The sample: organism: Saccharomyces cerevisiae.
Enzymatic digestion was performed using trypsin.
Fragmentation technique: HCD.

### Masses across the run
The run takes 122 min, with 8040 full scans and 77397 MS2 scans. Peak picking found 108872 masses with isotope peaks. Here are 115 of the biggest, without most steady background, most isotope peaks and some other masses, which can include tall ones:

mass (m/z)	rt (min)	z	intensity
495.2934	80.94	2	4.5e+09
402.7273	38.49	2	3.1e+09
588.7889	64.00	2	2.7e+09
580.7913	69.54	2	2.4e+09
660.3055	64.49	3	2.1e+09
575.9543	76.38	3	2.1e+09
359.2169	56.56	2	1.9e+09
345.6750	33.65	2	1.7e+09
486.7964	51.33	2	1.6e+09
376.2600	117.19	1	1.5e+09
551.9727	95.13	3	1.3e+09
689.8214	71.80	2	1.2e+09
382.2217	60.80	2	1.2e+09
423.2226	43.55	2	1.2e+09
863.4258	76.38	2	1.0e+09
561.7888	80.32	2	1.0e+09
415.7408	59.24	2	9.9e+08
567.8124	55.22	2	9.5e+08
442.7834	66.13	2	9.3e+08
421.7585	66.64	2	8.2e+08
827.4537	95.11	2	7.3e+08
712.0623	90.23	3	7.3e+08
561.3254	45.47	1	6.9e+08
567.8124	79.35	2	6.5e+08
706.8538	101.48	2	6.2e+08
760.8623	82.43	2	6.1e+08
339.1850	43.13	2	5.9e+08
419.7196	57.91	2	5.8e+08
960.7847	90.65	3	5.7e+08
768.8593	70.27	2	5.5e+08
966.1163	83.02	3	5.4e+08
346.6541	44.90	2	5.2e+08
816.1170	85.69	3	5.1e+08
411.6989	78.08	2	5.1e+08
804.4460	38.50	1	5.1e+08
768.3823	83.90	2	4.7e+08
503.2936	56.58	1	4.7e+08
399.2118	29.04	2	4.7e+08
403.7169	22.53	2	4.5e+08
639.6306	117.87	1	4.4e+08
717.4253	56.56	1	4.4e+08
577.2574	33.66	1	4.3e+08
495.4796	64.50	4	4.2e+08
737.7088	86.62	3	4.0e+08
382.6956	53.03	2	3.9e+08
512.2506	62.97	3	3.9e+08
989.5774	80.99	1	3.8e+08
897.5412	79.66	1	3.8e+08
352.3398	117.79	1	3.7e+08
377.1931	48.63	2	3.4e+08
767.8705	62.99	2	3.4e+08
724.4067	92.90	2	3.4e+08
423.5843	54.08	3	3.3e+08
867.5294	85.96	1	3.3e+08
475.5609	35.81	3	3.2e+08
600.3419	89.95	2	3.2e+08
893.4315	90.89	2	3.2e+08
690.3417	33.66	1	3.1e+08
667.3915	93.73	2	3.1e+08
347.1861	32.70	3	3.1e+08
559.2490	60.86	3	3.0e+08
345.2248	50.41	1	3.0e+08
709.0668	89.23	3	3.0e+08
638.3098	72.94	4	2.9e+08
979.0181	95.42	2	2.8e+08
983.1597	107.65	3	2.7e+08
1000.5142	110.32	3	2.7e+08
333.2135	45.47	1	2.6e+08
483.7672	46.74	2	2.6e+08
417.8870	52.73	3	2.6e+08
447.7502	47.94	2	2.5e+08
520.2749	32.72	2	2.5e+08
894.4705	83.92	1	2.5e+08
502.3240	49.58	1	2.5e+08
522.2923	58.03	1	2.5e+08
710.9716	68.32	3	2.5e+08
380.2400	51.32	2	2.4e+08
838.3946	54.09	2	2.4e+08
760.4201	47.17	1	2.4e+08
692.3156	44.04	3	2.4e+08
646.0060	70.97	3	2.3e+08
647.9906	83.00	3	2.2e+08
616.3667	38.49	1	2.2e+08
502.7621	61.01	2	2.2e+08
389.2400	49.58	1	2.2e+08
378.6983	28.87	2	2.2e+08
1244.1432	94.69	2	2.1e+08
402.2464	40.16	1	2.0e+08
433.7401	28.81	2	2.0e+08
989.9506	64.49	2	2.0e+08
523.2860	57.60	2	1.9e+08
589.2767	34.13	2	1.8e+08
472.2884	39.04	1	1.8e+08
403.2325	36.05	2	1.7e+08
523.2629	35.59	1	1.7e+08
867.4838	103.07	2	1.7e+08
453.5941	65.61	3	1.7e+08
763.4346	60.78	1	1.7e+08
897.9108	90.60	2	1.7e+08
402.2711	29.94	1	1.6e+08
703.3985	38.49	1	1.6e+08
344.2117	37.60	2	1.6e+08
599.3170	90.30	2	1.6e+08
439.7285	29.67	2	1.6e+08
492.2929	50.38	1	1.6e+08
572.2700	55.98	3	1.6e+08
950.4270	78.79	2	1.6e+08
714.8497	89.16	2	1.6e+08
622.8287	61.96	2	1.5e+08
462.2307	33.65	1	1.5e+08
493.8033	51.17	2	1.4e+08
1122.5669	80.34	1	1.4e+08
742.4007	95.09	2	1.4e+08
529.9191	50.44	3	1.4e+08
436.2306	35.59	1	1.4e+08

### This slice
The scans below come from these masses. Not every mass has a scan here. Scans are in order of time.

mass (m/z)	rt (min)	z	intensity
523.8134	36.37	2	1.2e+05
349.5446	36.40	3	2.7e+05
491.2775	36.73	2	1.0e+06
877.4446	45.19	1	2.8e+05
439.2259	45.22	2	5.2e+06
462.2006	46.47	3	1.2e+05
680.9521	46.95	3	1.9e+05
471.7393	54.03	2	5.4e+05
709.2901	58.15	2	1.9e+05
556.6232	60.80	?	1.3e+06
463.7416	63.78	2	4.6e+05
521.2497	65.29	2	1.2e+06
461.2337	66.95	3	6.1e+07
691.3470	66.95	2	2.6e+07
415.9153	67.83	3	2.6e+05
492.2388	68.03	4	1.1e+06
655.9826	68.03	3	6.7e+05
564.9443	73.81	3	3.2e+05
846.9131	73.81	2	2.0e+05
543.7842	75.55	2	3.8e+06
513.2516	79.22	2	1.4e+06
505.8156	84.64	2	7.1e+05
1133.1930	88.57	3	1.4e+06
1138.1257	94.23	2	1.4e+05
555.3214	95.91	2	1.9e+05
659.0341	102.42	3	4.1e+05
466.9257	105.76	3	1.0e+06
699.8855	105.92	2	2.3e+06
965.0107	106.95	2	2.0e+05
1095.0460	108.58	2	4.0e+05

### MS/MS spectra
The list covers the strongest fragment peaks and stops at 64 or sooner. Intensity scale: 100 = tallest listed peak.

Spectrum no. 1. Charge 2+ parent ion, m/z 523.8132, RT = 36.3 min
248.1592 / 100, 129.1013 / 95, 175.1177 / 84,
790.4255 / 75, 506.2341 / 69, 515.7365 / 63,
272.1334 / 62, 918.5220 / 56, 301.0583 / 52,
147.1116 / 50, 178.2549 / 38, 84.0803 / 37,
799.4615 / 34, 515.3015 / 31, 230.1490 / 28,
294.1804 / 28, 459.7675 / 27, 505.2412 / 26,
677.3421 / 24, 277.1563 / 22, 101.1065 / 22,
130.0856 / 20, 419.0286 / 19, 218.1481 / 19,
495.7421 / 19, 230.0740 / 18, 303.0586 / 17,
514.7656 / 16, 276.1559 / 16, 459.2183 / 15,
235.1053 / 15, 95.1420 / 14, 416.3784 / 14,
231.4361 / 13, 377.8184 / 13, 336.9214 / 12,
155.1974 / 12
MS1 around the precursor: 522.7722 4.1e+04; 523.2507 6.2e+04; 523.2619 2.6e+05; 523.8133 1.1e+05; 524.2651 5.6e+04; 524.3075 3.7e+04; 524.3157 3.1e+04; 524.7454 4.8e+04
Likeliest peptide: KKLDSNITK (confident)
What each peak is: 147.1116 is y1; 248.1592 is y2; 677.3421 is y6; 790.4255 is y7; 918.5220 is y8; 459.7675 is y8^2; 799.4615 is b7; 129.1013 is y1-H2O; 130.0856 is y1-NH3; 230.1490 is y2-H2O; 101.1065 is a1; 515.3015 is parent-NH3^2; 84.0803 is imm(K-NH3)

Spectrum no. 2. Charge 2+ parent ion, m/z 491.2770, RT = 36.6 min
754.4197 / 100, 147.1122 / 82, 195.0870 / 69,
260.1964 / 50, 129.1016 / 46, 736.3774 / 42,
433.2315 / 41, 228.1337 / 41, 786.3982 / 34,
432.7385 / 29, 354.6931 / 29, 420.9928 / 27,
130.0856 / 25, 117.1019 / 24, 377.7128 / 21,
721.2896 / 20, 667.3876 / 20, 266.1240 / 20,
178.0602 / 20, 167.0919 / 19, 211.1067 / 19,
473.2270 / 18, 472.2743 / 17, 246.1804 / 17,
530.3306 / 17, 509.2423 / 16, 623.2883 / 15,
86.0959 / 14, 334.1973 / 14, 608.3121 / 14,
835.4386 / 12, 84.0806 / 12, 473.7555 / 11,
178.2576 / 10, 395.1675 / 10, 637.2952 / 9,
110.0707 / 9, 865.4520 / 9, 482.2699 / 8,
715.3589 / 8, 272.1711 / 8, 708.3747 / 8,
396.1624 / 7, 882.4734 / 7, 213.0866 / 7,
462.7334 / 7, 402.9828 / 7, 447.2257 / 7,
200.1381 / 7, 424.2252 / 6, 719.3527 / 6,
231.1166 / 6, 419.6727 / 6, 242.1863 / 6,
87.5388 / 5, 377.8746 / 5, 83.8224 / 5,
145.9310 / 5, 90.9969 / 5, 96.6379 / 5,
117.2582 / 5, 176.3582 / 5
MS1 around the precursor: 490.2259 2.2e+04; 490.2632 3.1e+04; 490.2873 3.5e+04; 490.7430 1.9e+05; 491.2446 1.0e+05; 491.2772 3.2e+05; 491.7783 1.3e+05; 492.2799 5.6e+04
Likeliest peptide: VQSHGNIVK (confident)
What each peak is: 147.1122 is y1; 246.1804 is y2; 530.3306 is y5; 667.3876 is y6; 334.1973 is y6^2; 754.4197 is y7; 377.7128 is y7^2; 882.4734 is y8; 228.1337 is b2; 509.2423 is b5; 623.2883 is b6; 736.3774 is b7; 835.4386 is b8; 129.1016 is y1-H2O; 130.0856 is y1-NH3; 865.4520 is y8-NH3; 432.7385 is y8-H2O^2; 433.2315 is y8-NH3^2; 211.1067 is b2-NH3; 719.3527 is b7-NH3; 200.1381 is a2; 708.3747 is a7; 482.2699 is parent-H2O^2; 396.1624 is int. SHGN; 84.0806 is imm(K-NH3); 86.0959 is imm(L/I); 110.0707 is imm(H)
Likely interfering peptide: GHAENPDIK [z=2] - 195.0870 is b2; 260.1964 is y2; 266.1240 is b3; 395.1675 is b4; 472.2743 is y4; 715.3589 is y6; 721.2896 is b7; 786.3982 is y7

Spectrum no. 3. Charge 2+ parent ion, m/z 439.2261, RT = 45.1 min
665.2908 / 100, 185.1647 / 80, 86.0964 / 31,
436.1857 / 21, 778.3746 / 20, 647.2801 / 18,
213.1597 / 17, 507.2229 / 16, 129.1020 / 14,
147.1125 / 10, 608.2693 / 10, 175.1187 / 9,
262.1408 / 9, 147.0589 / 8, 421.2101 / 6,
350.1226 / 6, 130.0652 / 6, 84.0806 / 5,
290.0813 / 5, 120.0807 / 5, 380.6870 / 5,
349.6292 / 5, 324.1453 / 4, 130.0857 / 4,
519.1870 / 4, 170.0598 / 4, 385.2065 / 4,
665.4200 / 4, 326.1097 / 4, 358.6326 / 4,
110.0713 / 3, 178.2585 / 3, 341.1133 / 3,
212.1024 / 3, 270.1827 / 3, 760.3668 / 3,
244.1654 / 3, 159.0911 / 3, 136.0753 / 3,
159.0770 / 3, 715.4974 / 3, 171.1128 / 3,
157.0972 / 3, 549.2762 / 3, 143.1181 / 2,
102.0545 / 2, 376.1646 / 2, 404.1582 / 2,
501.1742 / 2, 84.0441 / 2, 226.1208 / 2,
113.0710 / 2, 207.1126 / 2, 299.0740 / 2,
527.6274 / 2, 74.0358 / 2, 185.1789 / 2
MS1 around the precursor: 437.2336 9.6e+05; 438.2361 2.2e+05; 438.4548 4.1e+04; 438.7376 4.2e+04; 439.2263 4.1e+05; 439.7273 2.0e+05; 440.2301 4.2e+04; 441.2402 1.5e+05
Likeliest peptide: VLGTAC[+71.0371]DK (probable)
What each peak is: 147.1125 is y1; 262.1408 is y2; 436.1857 is y3; 507.2229 is y4; 608.2693 is y5; 665.2908 is y6; 778.3746 is y7; 213.1597 is b2; 270.1827 is b3; 129.1020 is y1-H2O; 130.0857 is y1-NH3; 647.2801 is y6-H2O; 324.1453 is y6-H2O^2; 760.3668 is y7-H2O; 380.6870 is y7-H2O^2; 185.1647 is a2; 143.1181 is int. LG-CO; 159.0770 is int. GT; 171.1128 is int. LG; 290.0813 is int. C[+71.0371]D; 404.1582 is int. GTAC[+71.0371]; 84.0806 is imm(K-NH3); 86.0964 is imm(L/I)

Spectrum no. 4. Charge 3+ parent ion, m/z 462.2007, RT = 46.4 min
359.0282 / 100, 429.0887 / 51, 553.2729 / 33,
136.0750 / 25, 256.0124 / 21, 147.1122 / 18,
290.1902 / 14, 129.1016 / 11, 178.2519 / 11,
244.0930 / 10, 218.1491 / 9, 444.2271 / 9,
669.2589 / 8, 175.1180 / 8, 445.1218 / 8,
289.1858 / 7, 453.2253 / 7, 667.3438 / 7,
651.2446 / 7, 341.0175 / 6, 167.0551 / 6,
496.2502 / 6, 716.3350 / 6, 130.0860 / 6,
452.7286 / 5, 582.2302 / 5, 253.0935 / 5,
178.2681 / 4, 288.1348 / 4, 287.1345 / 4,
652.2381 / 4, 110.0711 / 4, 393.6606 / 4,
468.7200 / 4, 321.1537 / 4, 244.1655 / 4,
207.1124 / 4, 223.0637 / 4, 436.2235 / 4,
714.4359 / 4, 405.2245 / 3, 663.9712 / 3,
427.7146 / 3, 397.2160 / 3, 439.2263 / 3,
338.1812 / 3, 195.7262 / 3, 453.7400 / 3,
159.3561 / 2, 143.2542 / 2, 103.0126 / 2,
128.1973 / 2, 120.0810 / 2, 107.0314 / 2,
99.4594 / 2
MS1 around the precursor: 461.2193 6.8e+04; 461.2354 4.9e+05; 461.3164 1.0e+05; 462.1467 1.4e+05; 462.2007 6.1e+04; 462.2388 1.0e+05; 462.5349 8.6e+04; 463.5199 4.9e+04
Likeliest peptide: HDNTGGSYGGTYR (confident)
What each peak is: 175.1180 is y1; 338.1812 is y2; 439.2263 is y3; 496.2502 is y4; 553.2729 is y5; 716.3350 is y6; 253.0935 is b2; 582.2302 is b6; 669.2589 is b7; 321.1537 is y2-NH3; 651.2446 is b7-H2O; 652.2381 is b7-NH3; 110.0711 is imm(H); 136.0750 is imm(Y)

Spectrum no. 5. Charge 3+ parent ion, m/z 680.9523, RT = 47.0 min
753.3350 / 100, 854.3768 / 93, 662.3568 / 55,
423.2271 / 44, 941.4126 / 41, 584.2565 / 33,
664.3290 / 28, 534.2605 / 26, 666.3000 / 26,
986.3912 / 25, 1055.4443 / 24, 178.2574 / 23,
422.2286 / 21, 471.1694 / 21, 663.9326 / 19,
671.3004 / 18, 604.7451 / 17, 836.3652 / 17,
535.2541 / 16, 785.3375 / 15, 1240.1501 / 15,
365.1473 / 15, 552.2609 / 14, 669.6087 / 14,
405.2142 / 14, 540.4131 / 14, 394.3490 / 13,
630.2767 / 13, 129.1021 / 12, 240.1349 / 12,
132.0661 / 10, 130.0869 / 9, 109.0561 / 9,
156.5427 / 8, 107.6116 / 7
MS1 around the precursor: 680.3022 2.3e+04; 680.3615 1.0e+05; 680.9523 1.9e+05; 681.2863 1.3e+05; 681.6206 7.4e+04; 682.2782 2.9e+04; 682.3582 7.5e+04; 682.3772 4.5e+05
Likeliest peptide: DSMHISNSNNSTSEDTSSK (confident)
What each peak is: 422.2286 is y4; 666.3000 is y6; 753.3350 is y7; 854.3768 is y8; 941.4126 is y9; 1055.4443 is y10; 471.1694 is b4; 584.2565 is b5; 671.3004 is b6; 785.3375 is b7; 986.3912 is b9; 129.1021 is y1-H2O; 130.0869 is y1-NH3; 836.3652 is y8-H2O

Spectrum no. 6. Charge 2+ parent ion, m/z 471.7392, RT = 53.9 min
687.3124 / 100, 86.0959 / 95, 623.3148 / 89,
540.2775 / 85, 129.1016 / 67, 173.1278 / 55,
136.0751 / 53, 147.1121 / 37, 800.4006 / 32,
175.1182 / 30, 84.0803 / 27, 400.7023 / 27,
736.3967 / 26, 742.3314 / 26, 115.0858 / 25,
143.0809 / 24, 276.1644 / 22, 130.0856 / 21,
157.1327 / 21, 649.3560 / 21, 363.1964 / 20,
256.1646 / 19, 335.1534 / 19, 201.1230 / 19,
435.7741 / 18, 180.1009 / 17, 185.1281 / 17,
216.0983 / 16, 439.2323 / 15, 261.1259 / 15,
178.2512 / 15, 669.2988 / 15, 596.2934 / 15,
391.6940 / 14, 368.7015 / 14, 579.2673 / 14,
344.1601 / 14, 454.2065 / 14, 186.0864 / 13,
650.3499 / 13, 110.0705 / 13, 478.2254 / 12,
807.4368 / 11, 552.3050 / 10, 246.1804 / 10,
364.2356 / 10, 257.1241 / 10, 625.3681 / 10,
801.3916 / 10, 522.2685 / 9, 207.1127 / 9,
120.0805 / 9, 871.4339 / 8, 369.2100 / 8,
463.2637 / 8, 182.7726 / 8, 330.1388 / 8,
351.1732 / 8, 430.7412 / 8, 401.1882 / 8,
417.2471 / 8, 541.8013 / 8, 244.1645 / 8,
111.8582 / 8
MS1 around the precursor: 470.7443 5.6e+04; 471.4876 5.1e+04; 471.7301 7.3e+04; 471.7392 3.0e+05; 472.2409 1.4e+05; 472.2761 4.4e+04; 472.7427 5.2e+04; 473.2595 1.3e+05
Likeliest peptide: AAIM(ox)TYTR (confident)
What each peak is: 175.1182 is y1; 276.1644 is y2; 439.2323 is y3; 540.2775 is y4; 687.3124 is y5; 344.1601 is y5^2; 800.4006 is y6; 400.7023 is y6^2; 871.4339 is y7; 143.0809 is b2; 256.1646 is b3; 522.2685 is y4-H2O; 623.3148 is y5-CH4SO; 669.2988 is y5-H2O; 335.1534 is y5-H2O^2; 736.3967 is y6-CH4SO; 368.7015 is y6-CH4SO^2; 391.6940 is y6-H2O^2; 807.4368 is y7-CH4SO; 115.0858 is a2; 157.1327 is int. AI-CO; 185.1281 is int. AI; 261.1259 is int. IM(ox); 86.0959 is imm(L/I); 136.0751 is imm(Y)

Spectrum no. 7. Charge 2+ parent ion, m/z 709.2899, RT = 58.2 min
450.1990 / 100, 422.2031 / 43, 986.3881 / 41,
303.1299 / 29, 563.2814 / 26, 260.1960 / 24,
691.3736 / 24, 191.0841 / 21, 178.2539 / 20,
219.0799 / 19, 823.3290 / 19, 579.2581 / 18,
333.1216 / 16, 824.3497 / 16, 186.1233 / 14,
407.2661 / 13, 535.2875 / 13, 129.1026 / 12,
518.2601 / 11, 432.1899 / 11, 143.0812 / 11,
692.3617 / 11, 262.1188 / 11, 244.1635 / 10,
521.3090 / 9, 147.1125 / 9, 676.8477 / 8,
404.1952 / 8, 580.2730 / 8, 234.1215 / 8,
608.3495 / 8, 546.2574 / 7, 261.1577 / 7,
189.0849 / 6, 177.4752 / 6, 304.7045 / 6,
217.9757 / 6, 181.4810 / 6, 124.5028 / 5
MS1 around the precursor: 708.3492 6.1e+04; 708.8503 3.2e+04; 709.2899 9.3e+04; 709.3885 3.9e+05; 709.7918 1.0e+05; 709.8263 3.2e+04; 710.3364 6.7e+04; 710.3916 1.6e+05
Likeliest peptide: SMNVYEDGC[+71.0371]SNK (probable)
What each peak is: 147.1125 is y1; 261.1577 is y2; 579.2581 is y5; 823.3290 is y7; 986.3881 is y8; 219.0799 is b2; 333.1216 is b3; 432.1899 is b4; 129.1026 is y1-H2O; 191.0841 is a2; 404.1952 is a4

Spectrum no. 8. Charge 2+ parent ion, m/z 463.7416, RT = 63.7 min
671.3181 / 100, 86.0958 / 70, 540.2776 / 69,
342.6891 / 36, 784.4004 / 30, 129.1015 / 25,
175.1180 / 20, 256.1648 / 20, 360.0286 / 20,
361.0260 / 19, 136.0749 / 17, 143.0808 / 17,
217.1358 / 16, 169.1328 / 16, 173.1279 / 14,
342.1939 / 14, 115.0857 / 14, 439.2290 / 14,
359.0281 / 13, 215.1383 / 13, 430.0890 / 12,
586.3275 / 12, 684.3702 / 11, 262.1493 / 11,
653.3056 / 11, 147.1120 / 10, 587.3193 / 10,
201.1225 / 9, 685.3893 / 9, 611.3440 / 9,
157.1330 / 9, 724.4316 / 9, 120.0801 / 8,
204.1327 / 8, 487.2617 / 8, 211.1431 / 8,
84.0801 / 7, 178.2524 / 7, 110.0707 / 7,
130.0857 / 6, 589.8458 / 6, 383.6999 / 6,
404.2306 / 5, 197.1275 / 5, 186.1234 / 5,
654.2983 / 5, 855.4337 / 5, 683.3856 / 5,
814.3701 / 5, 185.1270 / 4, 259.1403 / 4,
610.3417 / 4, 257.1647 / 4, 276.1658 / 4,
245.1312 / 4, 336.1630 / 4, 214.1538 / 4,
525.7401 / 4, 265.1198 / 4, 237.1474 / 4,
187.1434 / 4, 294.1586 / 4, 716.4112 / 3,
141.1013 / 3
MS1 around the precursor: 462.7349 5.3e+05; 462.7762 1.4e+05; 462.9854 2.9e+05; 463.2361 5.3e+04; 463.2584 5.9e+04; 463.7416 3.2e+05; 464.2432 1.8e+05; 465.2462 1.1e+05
Compared with scan 6, the neutral mass is about 16.00 Da lighter. The peaks in common include that scan's b2, b3, y1, y2, y3 and y4. Moved by the same mass, divided by the ion's charge: scan 6's y5 to 671.3181, y5^2 to 336.1630, y6 to 784.4004, y7 to 855.4337.
Likeliest peptide: AAIMTYTR (confident)
What each peak is: 175.1180 is y1; 276.1658 is y2; 439.2290 is y3; 540.2776 is y4; 671.3181 is y5; 336.1630 is y5^2; 784.4004 is y6; 855.4337 is y7; 143.0808 is b2; 256.1648 is b3; 259.1403 is y2-NH3; 653.3056 is y5-H2O; 654.2983 is y5-NH3; 383.6999 is y6-H2O^2; 115.0857 is a2; 157.1330 is int. AI-CO; 185.1270 is int. AI; 217.1358 is int. IM-CO; 245.1312 is int. IM; 265.1198 is int. TY; 86.0958 is imm(L/I); 136.0749 is imm(Y)

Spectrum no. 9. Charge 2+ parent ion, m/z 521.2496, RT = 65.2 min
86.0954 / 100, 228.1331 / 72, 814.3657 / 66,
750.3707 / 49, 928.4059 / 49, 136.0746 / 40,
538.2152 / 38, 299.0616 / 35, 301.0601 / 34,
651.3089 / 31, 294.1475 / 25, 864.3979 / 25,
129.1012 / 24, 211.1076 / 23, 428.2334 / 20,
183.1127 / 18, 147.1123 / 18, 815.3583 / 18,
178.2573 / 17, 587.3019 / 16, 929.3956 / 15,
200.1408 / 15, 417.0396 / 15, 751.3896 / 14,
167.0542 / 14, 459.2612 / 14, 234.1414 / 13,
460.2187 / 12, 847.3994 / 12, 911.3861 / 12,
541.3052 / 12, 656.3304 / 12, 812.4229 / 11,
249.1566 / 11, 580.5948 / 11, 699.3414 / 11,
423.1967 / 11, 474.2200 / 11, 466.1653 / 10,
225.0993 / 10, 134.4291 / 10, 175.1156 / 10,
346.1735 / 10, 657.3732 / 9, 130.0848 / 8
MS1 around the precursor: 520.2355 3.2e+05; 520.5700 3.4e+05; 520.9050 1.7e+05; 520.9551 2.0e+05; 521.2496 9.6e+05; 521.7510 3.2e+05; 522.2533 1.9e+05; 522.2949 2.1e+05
Likeliest peptide: INYLDEM(ox)K (confident)
What each peak is: 147.1123 is y1; 294.1475 is y2; 423.1967 is y3; 538.2152 is y4; 651.3089 is y5; 814.3657 is y6; 928.4059 is y7; 228.1331 is b2; 129.1012 is y1-H2O; 130.0848 is y1-NH3; 474.2200 is y4-CH4SO; 587.3019 is y5-CH4SO; 911.3861 is y7-NH3; 211.1076 is b2-NH3; 200.1408 is a2; 86.0954 is imm(L/I); 136.0746 is imm(Y)

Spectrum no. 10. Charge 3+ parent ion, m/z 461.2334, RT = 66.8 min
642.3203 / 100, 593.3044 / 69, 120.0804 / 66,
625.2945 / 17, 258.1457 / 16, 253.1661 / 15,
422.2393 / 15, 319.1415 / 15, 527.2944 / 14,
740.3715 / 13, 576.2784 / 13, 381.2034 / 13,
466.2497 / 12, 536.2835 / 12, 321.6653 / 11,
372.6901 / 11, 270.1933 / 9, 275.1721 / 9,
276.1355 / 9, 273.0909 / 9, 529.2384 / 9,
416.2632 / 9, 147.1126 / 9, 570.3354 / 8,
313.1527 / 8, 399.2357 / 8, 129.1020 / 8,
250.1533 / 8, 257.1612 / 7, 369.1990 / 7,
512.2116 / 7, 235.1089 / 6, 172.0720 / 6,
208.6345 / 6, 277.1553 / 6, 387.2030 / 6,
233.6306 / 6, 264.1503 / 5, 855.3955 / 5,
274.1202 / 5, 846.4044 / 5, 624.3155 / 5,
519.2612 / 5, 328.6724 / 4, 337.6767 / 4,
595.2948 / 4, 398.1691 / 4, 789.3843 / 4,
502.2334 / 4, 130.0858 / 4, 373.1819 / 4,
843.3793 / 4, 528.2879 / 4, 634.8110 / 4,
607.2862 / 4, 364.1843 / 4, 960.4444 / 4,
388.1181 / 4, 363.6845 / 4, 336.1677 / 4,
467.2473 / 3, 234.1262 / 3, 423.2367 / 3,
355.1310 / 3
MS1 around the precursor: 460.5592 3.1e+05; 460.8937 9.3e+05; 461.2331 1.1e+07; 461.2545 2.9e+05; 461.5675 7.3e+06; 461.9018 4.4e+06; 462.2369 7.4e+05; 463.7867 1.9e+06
Likeliest peptide: IREQDFGNFQK (confident)
What each peak is: 147.1126 is y1; 275.1721 is y2; 422.2393 is y3; 536.2835 is y4; 593.3044 is y5; 740.3715 is y6; 855.3955 is y7; 634.8110 is y10^2; 270.1933 is b2; 399.2357 is b3; 527.2944 is b4; 264.1503 is b4^2; 642.3203 is b5; 321.6653 is b5^2; 789.3843 is b6; 846.4044 is b7; 960.4444 is b8; 129.1020 is y1-H2O; 130.0858 is y1-NH3; 257.1612 is y2-H2O; 258.1457 is y2-NH3; 519.2612 is y4-NH3; 576.2784 is y5-NH3; 253.1661 is b2-NH3; 624.3155 is b5-H2O; 625.2945 is b5-NH3; 313.1527 is b5-NH3^2; 172.0720 is int. GN; 276.1355 is int. FQ; 319.1415 is int. FGN; 529.2384 is int. REQD; 120.0804 is imm(F)

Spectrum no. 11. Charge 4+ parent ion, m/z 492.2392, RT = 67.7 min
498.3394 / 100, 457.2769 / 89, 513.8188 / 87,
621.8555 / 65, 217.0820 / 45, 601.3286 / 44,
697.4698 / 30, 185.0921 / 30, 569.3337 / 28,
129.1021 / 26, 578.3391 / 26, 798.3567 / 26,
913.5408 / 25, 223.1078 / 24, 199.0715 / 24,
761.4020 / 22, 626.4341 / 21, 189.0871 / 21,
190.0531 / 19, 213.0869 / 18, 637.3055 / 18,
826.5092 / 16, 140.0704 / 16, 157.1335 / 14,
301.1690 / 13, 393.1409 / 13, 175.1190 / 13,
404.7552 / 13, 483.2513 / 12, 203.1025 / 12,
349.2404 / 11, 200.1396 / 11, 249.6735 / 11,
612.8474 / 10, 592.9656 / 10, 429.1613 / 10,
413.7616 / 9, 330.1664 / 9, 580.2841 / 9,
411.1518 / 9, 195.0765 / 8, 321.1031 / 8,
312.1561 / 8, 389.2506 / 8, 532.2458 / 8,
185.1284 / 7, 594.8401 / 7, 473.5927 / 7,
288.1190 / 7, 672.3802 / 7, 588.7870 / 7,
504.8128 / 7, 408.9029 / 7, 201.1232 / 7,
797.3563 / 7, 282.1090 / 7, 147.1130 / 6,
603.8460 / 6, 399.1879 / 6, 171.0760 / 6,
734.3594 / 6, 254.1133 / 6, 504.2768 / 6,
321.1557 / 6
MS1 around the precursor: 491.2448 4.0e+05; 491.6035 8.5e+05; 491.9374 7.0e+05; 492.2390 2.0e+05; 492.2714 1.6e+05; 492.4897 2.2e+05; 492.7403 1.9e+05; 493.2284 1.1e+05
Likeliest peptide: (ac)-M(ox)DTSHEIHDKIPDTLR (probable)
What each peak is: 175.1190 is y1; 389.2506 is y3; 504.2768 is y4; 601.3286 is y5; 301.1690 is y5^2; 592.9656 is y15^3; 190.0531 is b1; 429.1613 is b4-CH4SO
Likely interfering peptide: ETSELSEAKPLIR [z=3] - 498.3394 is y4; 626.4341 is y5; 697.4698 is y6; 826.5092 is y7; 913.5408 is y8

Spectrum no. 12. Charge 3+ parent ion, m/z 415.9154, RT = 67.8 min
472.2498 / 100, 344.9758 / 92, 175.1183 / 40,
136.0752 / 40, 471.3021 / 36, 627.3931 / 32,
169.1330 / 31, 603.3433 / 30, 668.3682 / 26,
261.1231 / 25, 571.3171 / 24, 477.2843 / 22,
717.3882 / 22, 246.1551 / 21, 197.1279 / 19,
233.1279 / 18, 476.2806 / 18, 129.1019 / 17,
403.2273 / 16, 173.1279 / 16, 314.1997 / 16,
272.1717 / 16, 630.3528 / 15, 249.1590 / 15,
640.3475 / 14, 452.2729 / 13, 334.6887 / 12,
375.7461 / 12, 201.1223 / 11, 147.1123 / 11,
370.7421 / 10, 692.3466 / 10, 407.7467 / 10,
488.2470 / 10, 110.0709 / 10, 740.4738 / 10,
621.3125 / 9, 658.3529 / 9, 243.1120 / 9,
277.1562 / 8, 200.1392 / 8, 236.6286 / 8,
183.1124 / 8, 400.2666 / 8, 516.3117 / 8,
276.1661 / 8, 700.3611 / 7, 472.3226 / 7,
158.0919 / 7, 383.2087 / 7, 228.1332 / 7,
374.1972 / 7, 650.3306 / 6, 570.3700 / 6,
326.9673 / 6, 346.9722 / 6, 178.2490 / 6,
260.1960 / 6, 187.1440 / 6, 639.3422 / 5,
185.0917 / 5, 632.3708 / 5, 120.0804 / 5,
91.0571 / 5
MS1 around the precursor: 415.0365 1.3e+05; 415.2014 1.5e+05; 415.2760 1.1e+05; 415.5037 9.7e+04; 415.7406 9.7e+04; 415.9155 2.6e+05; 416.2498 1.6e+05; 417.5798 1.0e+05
Likeliest peptide: QTIYLGVAKPR (confident)
What each peak is: 175.1183 is y1; 272.1717 is y2; 400.2666 is y3; 471.3021 is y4; 570.3700 is y5; 627.3931 is y6; 314.1997 is y6^2; 740.4738 is y7; 370.7421 is y7^2; 452.2729 is y8^2; 158.0919 is y1-NH3; 488.2470 is b4-H2O; 658.3529 is b6-H2O; 228.1332 is int. GVA; 136.0752 is imm(Y)

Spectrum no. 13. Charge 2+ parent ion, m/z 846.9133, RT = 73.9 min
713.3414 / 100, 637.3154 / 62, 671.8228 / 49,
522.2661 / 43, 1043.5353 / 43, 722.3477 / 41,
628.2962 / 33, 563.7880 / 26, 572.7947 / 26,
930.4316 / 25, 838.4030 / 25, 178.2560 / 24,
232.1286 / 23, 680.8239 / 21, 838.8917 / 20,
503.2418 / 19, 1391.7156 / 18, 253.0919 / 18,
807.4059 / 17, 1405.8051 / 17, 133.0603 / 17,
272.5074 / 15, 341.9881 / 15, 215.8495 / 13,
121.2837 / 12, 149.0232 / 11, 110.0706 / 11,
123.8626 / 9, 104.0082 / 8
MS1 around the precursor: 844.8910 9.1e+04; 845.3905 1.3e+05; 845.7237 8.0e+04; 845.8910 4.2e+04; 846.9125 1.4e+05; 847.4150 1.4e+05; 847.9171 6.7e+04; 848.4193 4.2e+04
Likeliest peptide: HDLHLGQELTESTVN (confident)
What each peak is: 133.0603 is y1; 232.1286 is y2; 253.0919 is b2; 503.2418 is b4; 930.4316 is b8; 1043.5353 is b9; 522.2661 is b9^2; 572.7947 is b10^2; 637.3154 is b11^2; 680.8239 is b12^2; 563.7880 is b10-H2O^2; 628.2962 is b11-H2O^2; 671.8228 is b12-H2O^2; 722.3477 is b13-H2O^2; 838.4030 is parent-NH3^2; 110.0706 is imm(H)

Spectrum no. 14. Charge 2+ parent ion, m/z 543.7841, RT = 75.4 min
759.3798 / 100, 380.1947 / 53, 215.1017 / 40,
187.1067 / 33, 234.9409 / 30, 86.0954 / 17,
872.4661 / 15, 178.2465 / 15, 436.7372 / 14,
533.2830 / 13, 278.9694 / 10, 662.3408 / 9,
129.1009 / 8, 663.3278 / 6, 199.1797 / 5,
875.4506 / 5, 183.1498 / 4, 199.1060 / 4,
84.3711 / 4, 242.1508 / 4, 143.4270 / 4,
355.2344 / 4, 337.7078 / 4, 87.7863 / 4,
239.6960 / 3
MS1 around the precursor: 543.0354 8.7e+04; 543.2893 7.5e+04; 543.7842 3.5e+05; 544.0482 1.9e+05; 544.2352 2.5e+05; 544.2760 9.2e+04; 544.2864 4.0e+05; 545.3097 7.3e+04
Likeliest peptide: DVLPEC[+71.0371]IAR (likely)
What each peak is: 533.2830 is y4; 662.3408 is y5; 759.3798 is y6; 380.1947 is y6^2; 872.4661 is y7; 436.7372 is y7^2; 215.1017 is b2; 187.1067 is a2; 86.0954 is imm(L/I)

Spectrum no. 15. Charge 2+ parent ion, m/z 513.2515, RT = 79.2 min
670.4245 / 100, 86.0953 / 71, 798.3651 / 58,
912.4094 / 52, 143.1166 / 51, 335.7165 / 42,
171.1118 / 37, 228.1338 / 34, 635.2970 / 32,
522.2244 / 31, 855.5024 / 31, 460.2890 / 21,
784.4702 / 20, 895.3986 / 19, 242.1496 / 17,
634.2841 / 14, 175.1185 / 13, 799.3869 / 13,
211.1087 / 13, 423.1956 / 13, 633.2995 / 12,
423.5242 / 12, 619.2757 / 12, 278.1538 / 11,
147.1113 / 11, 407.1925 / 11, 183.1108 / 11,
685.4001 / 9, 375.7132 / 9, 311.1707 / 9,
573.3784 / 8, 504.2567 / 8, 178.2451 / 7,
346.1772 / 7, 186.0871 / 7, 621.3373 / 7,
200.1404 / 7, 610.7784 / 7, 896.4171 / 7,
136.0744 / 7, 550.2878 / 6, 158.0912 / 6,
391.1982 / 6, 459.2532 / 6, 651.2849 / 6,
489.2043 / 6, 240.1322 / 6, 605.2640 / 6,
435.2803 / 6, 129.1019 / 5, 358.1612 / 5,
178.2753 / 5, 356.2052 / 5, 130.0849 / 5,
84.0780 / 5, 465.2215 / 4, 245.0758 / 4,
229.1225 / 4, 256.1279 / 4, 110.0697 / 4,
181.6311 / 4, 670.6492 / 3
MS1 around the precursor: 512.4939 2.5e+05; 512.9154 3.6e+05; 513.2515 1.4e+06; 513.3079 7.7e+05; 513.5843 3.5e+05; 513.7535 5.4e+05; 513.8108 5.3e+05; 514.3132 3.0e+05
Compared with scan 9, the neutral mass is about 16.00 Da lighter. Recurring here: that scan's b2 and y1. Shifted by that mass: that scan's y2 to 278.1538, y3 to 407.1925, y4 to 522.2244, y5 to 635.2970, y6 to 798.3651.
Likeliest peptide: INYLDEMK (confident)
What each peak is: 147.1113 is y1; 278.1538 is y2; 407.1925 is y3; 522.2244 is y4; 635.2970 is y5; 798.3651 is y6; 912.4094 is y7; 228.1338 is b2; 391.1982 is b3; 129.1019 is y1-H2O; 130.0849 is y1-NH3; 895.3986 is y7-NH3; 211.1087 is b2-NH3; 200.1404 is a2; 504.2567 is parent-H2O^2; 358.1612 is int. LDE; 86.0953 is imm(L/I); 136.0744 is imm(Y)

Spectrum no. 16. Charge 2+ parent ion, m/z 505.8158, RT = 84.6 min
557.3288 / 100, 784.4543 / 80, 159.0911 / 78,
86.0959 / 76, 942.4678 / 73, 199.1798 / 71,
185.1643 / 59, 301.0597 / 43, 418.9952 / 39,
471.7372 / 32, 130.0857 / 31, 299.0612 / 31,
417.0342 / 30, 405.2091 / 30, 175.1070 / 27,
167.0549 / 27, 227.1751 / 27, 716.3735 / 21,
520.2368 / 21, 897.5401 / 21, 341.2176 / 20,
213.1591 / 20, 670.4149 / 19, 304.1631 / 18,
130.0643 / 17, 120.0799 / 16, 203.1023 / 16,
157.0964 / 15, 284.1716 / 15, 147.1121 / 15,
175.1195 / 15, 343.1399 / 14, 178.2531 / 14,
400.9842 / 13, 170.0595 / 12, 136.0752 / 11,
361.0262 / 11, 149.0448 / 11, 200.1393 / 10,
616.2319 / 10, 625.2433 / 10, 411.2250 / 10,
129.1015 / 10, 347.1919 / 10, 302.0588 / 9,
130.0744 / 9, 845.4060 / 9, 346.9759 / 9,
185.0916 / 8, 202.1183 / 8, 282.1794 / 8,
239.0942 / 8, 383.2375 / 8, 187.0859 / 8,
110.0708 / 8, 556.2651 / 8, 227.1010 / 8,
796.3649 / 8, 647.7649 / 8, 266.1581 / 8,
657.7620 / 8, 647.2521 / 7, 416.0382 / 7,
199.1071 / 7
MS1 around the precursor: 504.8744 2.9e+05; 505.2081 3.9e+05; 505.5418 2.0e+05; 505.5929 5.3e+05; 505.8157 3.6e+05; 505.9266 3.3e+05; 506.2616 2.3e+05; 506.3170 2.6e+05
Likeliest peptide: ILNIPLAEK (confident)
What each peak is: 147.1121 is y1; 347.1919 is y3; 557.3288 is y5; 670.4149 is y6; 784.4543 is y7; 897.5401 is y8; 227.1751 is b2; 341.2176 is b3; 129.1015 is y1-H2O; 130.0857 is y1-NH3; 199.1798 is a2; 282.1794 is int. PLA; 411.2250 is int. PLAE; 86.0959 is imm(L/I)

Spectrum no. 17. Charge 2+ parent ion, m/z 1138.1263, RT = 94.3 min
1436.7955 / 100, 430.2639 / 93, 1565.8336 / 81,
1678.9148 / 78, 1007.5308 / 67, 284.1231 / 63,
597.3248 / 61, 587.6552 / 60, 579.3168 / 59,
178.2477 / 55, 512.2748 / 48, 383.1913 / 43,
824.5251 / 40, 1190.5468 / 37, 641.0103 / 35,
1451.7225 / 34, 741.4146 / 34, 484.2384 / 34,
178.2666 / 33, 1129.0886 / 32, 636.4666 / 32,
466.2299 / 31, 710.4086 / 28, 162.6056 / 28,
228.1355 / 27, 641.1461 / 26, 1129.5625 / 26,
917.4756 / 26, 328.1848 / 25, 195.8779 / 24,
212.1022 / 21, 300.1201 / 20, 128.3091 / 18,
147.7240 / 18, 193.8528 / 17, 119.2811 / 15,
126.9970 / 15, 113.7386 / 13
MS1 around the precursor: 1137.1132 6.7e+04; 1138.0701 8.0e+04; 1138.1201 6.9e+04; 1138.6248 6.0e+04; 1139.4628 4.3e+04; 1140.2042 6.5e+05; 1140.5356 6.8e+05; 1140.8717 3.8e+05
Likeliest peptide: PDAVTIIEPKEEEPILAPSVK (probable)
What each peak is: 430.2639 is y4; 824.5251 is y8; 1436.7955 is y13; 1565.8336 is y14; 1678.9148 is y15; 284.1231 is b3; 383.1913 is b4; 484.2384 is b5; 597.3248 is b6; 710.4086 is b7; 1451.7225 is b13; 466.2299 is b5-H2O; 579.3168 is b6-H2O

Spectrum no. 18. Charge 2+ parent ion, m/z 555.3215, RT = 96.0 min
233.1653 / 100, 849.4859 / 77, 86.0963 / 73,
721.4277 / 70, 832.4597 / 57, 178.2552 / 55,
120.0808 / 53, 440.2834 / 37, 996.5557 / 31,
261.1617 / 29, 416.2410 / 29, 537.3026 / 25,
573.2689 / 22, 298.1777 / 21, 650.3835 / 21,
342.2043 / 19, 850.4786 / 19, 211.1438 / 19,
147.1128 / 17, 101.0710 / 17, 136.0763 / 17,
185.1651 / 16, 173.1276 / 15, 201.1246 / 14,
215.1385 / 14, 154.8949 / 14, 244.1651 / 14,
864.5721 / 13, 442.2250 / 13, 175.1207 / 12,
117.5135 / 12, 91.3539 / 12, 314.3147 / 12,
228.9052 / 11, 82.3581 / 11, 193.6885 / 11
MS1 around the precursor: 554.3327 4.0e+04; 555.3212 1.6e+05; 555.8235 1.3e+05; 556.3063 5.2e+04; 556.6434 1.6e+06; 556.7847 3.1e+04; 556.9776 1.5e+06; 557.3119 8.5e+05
Likeliest peptide: LFQALNYLK (confident)
What each peak is: 147.1128 is y1; 537.3026 is y4; 650.3835 is y5; 721.4277 is y6; 849.4859 is y7; 996.5557 is y8; 261.1617 is b2; 832.4597 is y7-NH3; 233.1653 is a2; 86.0963 is imm(L/I); 101.0710 is imm(Q); 120.0808 is imm(F); 136.0763 is imm(Y)

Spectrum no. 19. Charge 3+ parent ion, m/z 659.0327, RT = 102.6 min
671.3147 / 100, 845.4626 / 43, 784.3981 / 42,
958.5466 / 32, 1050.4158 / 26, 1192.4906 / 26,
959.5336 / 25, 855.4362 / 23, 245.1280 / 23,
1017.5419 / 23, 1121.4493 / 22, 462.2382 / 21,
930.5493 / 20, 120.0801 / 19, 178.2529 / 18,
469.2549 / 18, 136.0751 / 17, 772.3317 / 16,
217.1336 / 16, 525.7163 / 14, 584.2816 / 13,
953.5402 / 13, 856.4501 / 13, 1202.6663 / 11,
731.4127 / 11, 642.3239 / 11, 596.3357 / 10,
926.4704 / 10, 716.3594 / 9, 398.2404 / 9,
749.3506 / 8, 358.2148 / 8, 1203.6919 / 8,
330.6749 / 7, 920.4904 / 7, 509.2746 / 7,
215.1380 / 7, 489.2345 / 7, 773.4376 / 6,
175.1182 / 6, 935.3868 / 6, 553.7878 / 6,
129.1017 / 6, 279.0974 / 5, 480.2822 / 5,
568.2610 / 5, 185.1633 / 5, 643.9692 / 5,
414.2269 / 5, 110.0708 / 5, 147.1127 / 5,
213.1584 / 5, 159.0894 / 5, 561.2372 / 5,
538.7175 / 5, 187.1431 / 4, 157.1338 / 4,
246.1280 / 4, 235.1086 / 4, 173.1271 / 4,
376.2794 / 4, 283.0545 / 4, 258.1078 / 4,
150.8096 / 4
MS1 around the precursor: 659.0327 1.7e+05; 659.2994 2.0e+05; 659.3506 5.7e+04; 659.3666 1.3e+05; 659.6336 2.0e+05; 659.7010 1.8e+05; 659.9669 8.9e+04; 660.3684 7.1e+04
Likeliest peptide: RLVNTFNLPFLPTPM(ox)AK (confident)
What each peak is: 147.1127 is y1; 462.2382 is y4; 330.6749 is y6^2; 920.4904 is y8; 1017.5419 is y9; 509.2746 is y9^2; 731.4127 is b6; 845.4626 is b7; 958.5466 is b8; 1202.6663 is b10; 129.1017 is y1-H2O; 398.2404 is y4-CH4SO; 596.3357 is y6-CH4SO; 642.3239 is y6-H2O; 953.5402 is y9-CH4SO; 414.2269 is b7-H2O^2; 930.5493 is a8; 358.2148 is int. LPF; 120.0801 is imm(F)

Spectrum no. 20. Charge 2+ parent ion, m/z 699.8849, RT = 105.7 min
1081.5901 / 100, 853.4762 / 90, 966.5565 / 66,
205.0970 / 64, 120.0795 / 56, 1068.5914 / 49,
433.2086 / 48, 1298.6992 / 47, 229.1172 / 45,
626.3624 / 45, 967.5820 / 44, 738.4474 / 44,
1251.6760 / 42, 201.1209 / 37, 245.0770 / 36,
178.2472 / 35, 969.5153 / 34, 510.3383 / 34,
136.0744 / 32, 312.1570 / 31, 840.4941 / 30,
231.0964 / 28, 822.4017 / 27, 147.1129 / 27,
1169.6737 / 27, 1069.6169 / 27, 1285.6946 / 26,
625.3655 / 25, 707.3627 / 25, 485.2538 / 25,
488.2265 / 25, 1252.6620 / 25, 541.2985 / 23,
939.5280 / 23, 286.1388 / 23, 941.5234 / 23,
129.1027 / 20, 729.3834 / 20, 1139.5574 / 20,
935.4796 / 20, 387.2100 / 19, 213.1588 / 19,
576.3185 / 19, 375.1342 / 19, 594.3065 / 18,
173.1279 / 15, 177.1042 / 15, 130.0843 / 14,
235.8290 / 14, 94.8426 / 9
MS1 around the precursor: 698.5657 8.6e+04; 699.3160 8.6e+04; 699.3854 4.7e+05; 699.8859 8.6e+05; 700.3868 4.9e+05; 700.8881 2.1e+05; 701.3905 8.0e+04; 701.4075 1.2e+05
Likeliest peptide: FGLDLDLDHLLK (confident)
What each peak is: 147.1129 is y1; 510.3383 is y4; 625.3655 is y5; 738.4474 is y6; 853.4762 is y7; 966.5565 is y8; 1081.5901 is y9; 541.2985 is y9^2; 1251.6760 is y11; 205.0970 is b2; 433.2086 is b4; 1139.5574 is b10; 1252.6620 is b11; 129.1027 is y1-H2O; 130.0843 is y1-NH3; 177.1042 is a2; 229.1172 is int. LD; 286.1388 is int. GLD; 120.0795 is imm(F)

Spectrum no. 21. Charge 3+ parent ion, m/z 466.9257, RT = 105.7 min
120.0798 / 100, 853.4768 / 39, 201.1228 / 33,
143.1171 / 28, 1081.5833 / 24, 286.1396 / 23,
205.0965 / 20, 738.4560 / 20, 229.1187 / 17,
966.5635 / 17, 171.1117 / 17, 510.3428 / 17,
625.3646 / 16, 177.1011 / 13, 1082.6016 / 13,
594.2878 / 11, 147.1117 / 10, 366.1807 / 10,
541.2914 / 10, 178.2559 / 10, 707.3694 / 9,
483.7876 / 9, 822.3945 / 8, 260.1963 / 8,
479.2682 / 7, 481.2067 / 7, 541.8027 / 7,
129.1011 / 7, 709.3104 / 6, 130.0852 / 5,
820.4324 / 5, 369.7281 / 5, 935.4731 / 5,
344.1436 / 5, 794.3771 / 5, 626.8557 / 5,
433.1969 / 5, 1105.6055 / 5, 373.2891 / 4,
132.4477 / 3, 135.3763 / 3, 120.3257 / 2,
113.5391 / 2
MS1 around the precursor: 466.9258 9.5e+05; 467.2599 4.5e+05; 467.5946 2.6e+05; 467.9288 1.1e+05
Same neutral mass as scan 20, in a different charge state and at about the same time. The peaks in common include that scan's y1, y4, y5, y6, y7, y8, y9 and y9^2.
Likeliest peptide: FGLDLDLDHLLK (confident)
What each peak is: 147.1117 is y1; 260.1963 is y2; 510.3428 is y4; 625.3646 is y5; 738.4560 is y6; 369.7281 is y6^2; 853.4768 is y7; 966.5635 is y8; 483.7876 is y8^2; 1081.5833 is y9; 541.2914 is y9^2; 205.0965 is b2; 129.1011 is y1-H2O; 130.0852 is y1-NH3; 177.1011 is a2; 143.1171 is int. GL-CO; 171.1117 is int. GL; 201.1228 is int. LD-CO; 229.1187 is int. LD; 286.1396 is int. GLD; 344.1436 is int. DLD; 481.2067 is int. DLDH; 120.0798 is imm(F)

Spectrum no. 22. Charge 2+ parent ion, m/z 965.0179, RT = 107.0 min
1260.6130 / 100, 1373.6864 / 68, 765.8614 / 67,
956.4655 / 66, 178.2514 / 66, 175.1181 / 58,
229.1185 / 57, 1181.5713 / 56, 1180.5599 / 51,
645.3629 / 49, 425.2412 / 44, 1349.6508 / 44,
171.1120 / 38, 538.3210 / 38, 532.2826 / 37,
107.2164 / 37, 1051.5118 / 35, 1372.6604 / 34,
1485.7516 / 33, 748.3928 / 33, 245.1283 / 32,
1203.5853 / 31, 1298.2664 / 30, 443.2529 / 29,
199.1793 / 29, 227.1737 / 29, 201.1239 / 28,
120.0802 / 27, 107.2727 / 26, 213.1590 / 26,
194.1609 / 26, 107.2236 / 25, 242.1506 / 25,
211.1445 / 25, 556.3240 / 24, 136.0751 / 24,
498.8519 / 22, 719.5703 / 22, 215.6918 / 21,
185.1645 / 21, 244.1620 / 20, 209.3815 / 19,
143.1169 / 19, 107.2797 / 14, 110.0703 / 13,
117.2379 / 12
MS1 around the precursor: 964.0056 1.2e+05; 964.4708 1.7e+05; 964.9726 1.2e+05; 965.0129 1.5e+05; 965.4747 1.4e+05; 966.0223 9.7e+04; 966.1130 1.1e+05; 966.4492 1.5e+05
Likeliest peptide: DLLTLLGGASIDLDDNKR (probable)
What each peak is: 175.1181 is y1; 532.2826 is y4; 1203.5853 is y11; 1260.6130 is y12; 1373.6864 is y13; 229.1185 is b2; 443.2529 is b4; 556.3240 is b5; 425.2412 is b4-H2O; 538.3210 is b5-H2O; 201.1239 is a2

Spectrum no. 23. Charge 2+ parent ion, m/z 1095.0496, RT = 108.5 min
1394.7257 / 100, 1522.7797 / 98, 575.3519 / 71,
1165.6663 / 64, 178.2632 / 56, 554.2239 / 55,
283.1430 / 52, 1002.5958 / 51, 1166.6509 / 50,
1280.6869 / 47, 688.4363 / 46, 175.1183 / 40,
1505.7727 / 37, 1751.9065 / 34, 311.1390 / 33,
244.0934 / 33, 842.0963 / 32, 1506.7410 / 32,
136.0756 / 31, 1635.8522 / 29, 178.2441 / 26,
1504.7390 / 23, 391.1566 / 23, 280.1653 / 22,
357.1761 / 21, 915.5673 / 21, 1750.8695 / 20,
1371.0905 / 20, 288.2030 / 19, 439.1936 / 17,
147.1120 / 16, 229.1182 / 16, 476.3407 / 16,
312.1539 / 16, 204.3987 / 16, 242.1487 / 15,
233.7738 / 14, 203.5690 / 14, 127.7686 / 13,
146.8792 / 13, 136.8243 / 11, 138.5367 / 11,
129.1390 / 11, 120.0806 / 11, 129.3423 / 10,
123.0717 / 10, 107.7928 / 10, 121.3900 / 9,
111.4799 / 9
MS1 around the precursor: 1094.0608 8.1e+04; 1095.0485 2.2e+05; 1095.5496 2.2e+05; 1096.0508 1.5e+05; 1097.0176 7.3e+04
Likeliest peptide: YFQDIQNDYSNIISTVLR (confident)
What each peak is: 175.1183 is y1; 288.2030 is y2; 575.3519 is y5; 688.4363 is y6; 915.5673 is y8; 1002.5958 is y9; 1165.6663 is y10; 1280.6869 is y11; 1394.7257 is y12; 1522.7797 is y13; 1635.8522 is y14; 311.1390 is b2; 439.1936 is b3; 554.2239 is b4; 1505.7727 is y13-NH3; 283.1430 is a2; 229.1182 is int. DI; 242.1487 is int. IQ; 244.0934 is int. QD; 357.1761 is int. QDI; 120.0806 is imm(F); 136.0756 is imm(Y)

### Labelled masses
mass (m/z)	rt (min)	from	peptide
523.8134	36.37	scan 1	KKLDSNITK
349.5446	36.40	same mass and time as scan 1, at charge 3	KKLDSNITK
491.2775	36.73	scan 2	VQSHGNIVK
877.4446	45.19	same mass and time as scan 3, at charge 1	VLGTAC[+71.0371]DK
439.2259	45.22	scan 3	VLGTAC[+71.0371]DK
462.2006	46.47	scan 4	HDNTGGSYGGTYR
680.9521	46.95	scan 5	DSMHISNSNNSTSEDTSSK
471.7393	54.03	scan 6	AAIM(ox)TYTR
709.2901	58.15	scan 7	SMNVYEDGC[+71.0371]SNK
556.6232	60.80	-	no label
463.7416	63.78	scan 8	AAIMTYTR
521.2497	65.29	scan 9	INYLDEM(ox)K
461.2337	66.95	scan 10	IREQDFGNFQK
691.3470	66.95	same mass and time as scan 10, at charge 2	IREQDFGNFQK
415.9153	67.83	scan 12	QTIYLGVAKPR
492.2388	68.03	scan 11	(ac)-M(ox)DTSHEIHDKIPDTLR
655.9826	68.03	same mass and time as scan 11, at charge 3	(ac)-M(ox)DTSHEIHDKIPDTLR
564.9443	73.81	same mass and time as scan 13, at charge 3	HDLHLGQELTESTVN
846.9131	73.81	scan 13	HDLHLGQELTESTVN
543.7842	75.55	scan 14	DVLPEC[+71.0371]IAR (uncertain)
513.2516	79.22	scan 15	INYLDEMK
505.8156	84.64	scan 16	ILNIPLAEK
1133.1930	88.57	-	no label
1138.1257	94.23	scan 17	PDAVTIIEPKEEEPILAPSVK
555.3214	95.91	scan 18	LFQALNYLK
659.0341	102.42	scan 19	RLVNTFNLPFLPTPM(ox)AK
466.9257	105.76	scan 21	FGLDLDLDHLLK
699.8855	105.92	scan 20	FGLDLDLDHLLK
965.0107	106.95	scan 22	DLLTLLGGASIDLDDNKR
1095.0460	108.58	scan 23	YFQDIQNDYSNIISTVLR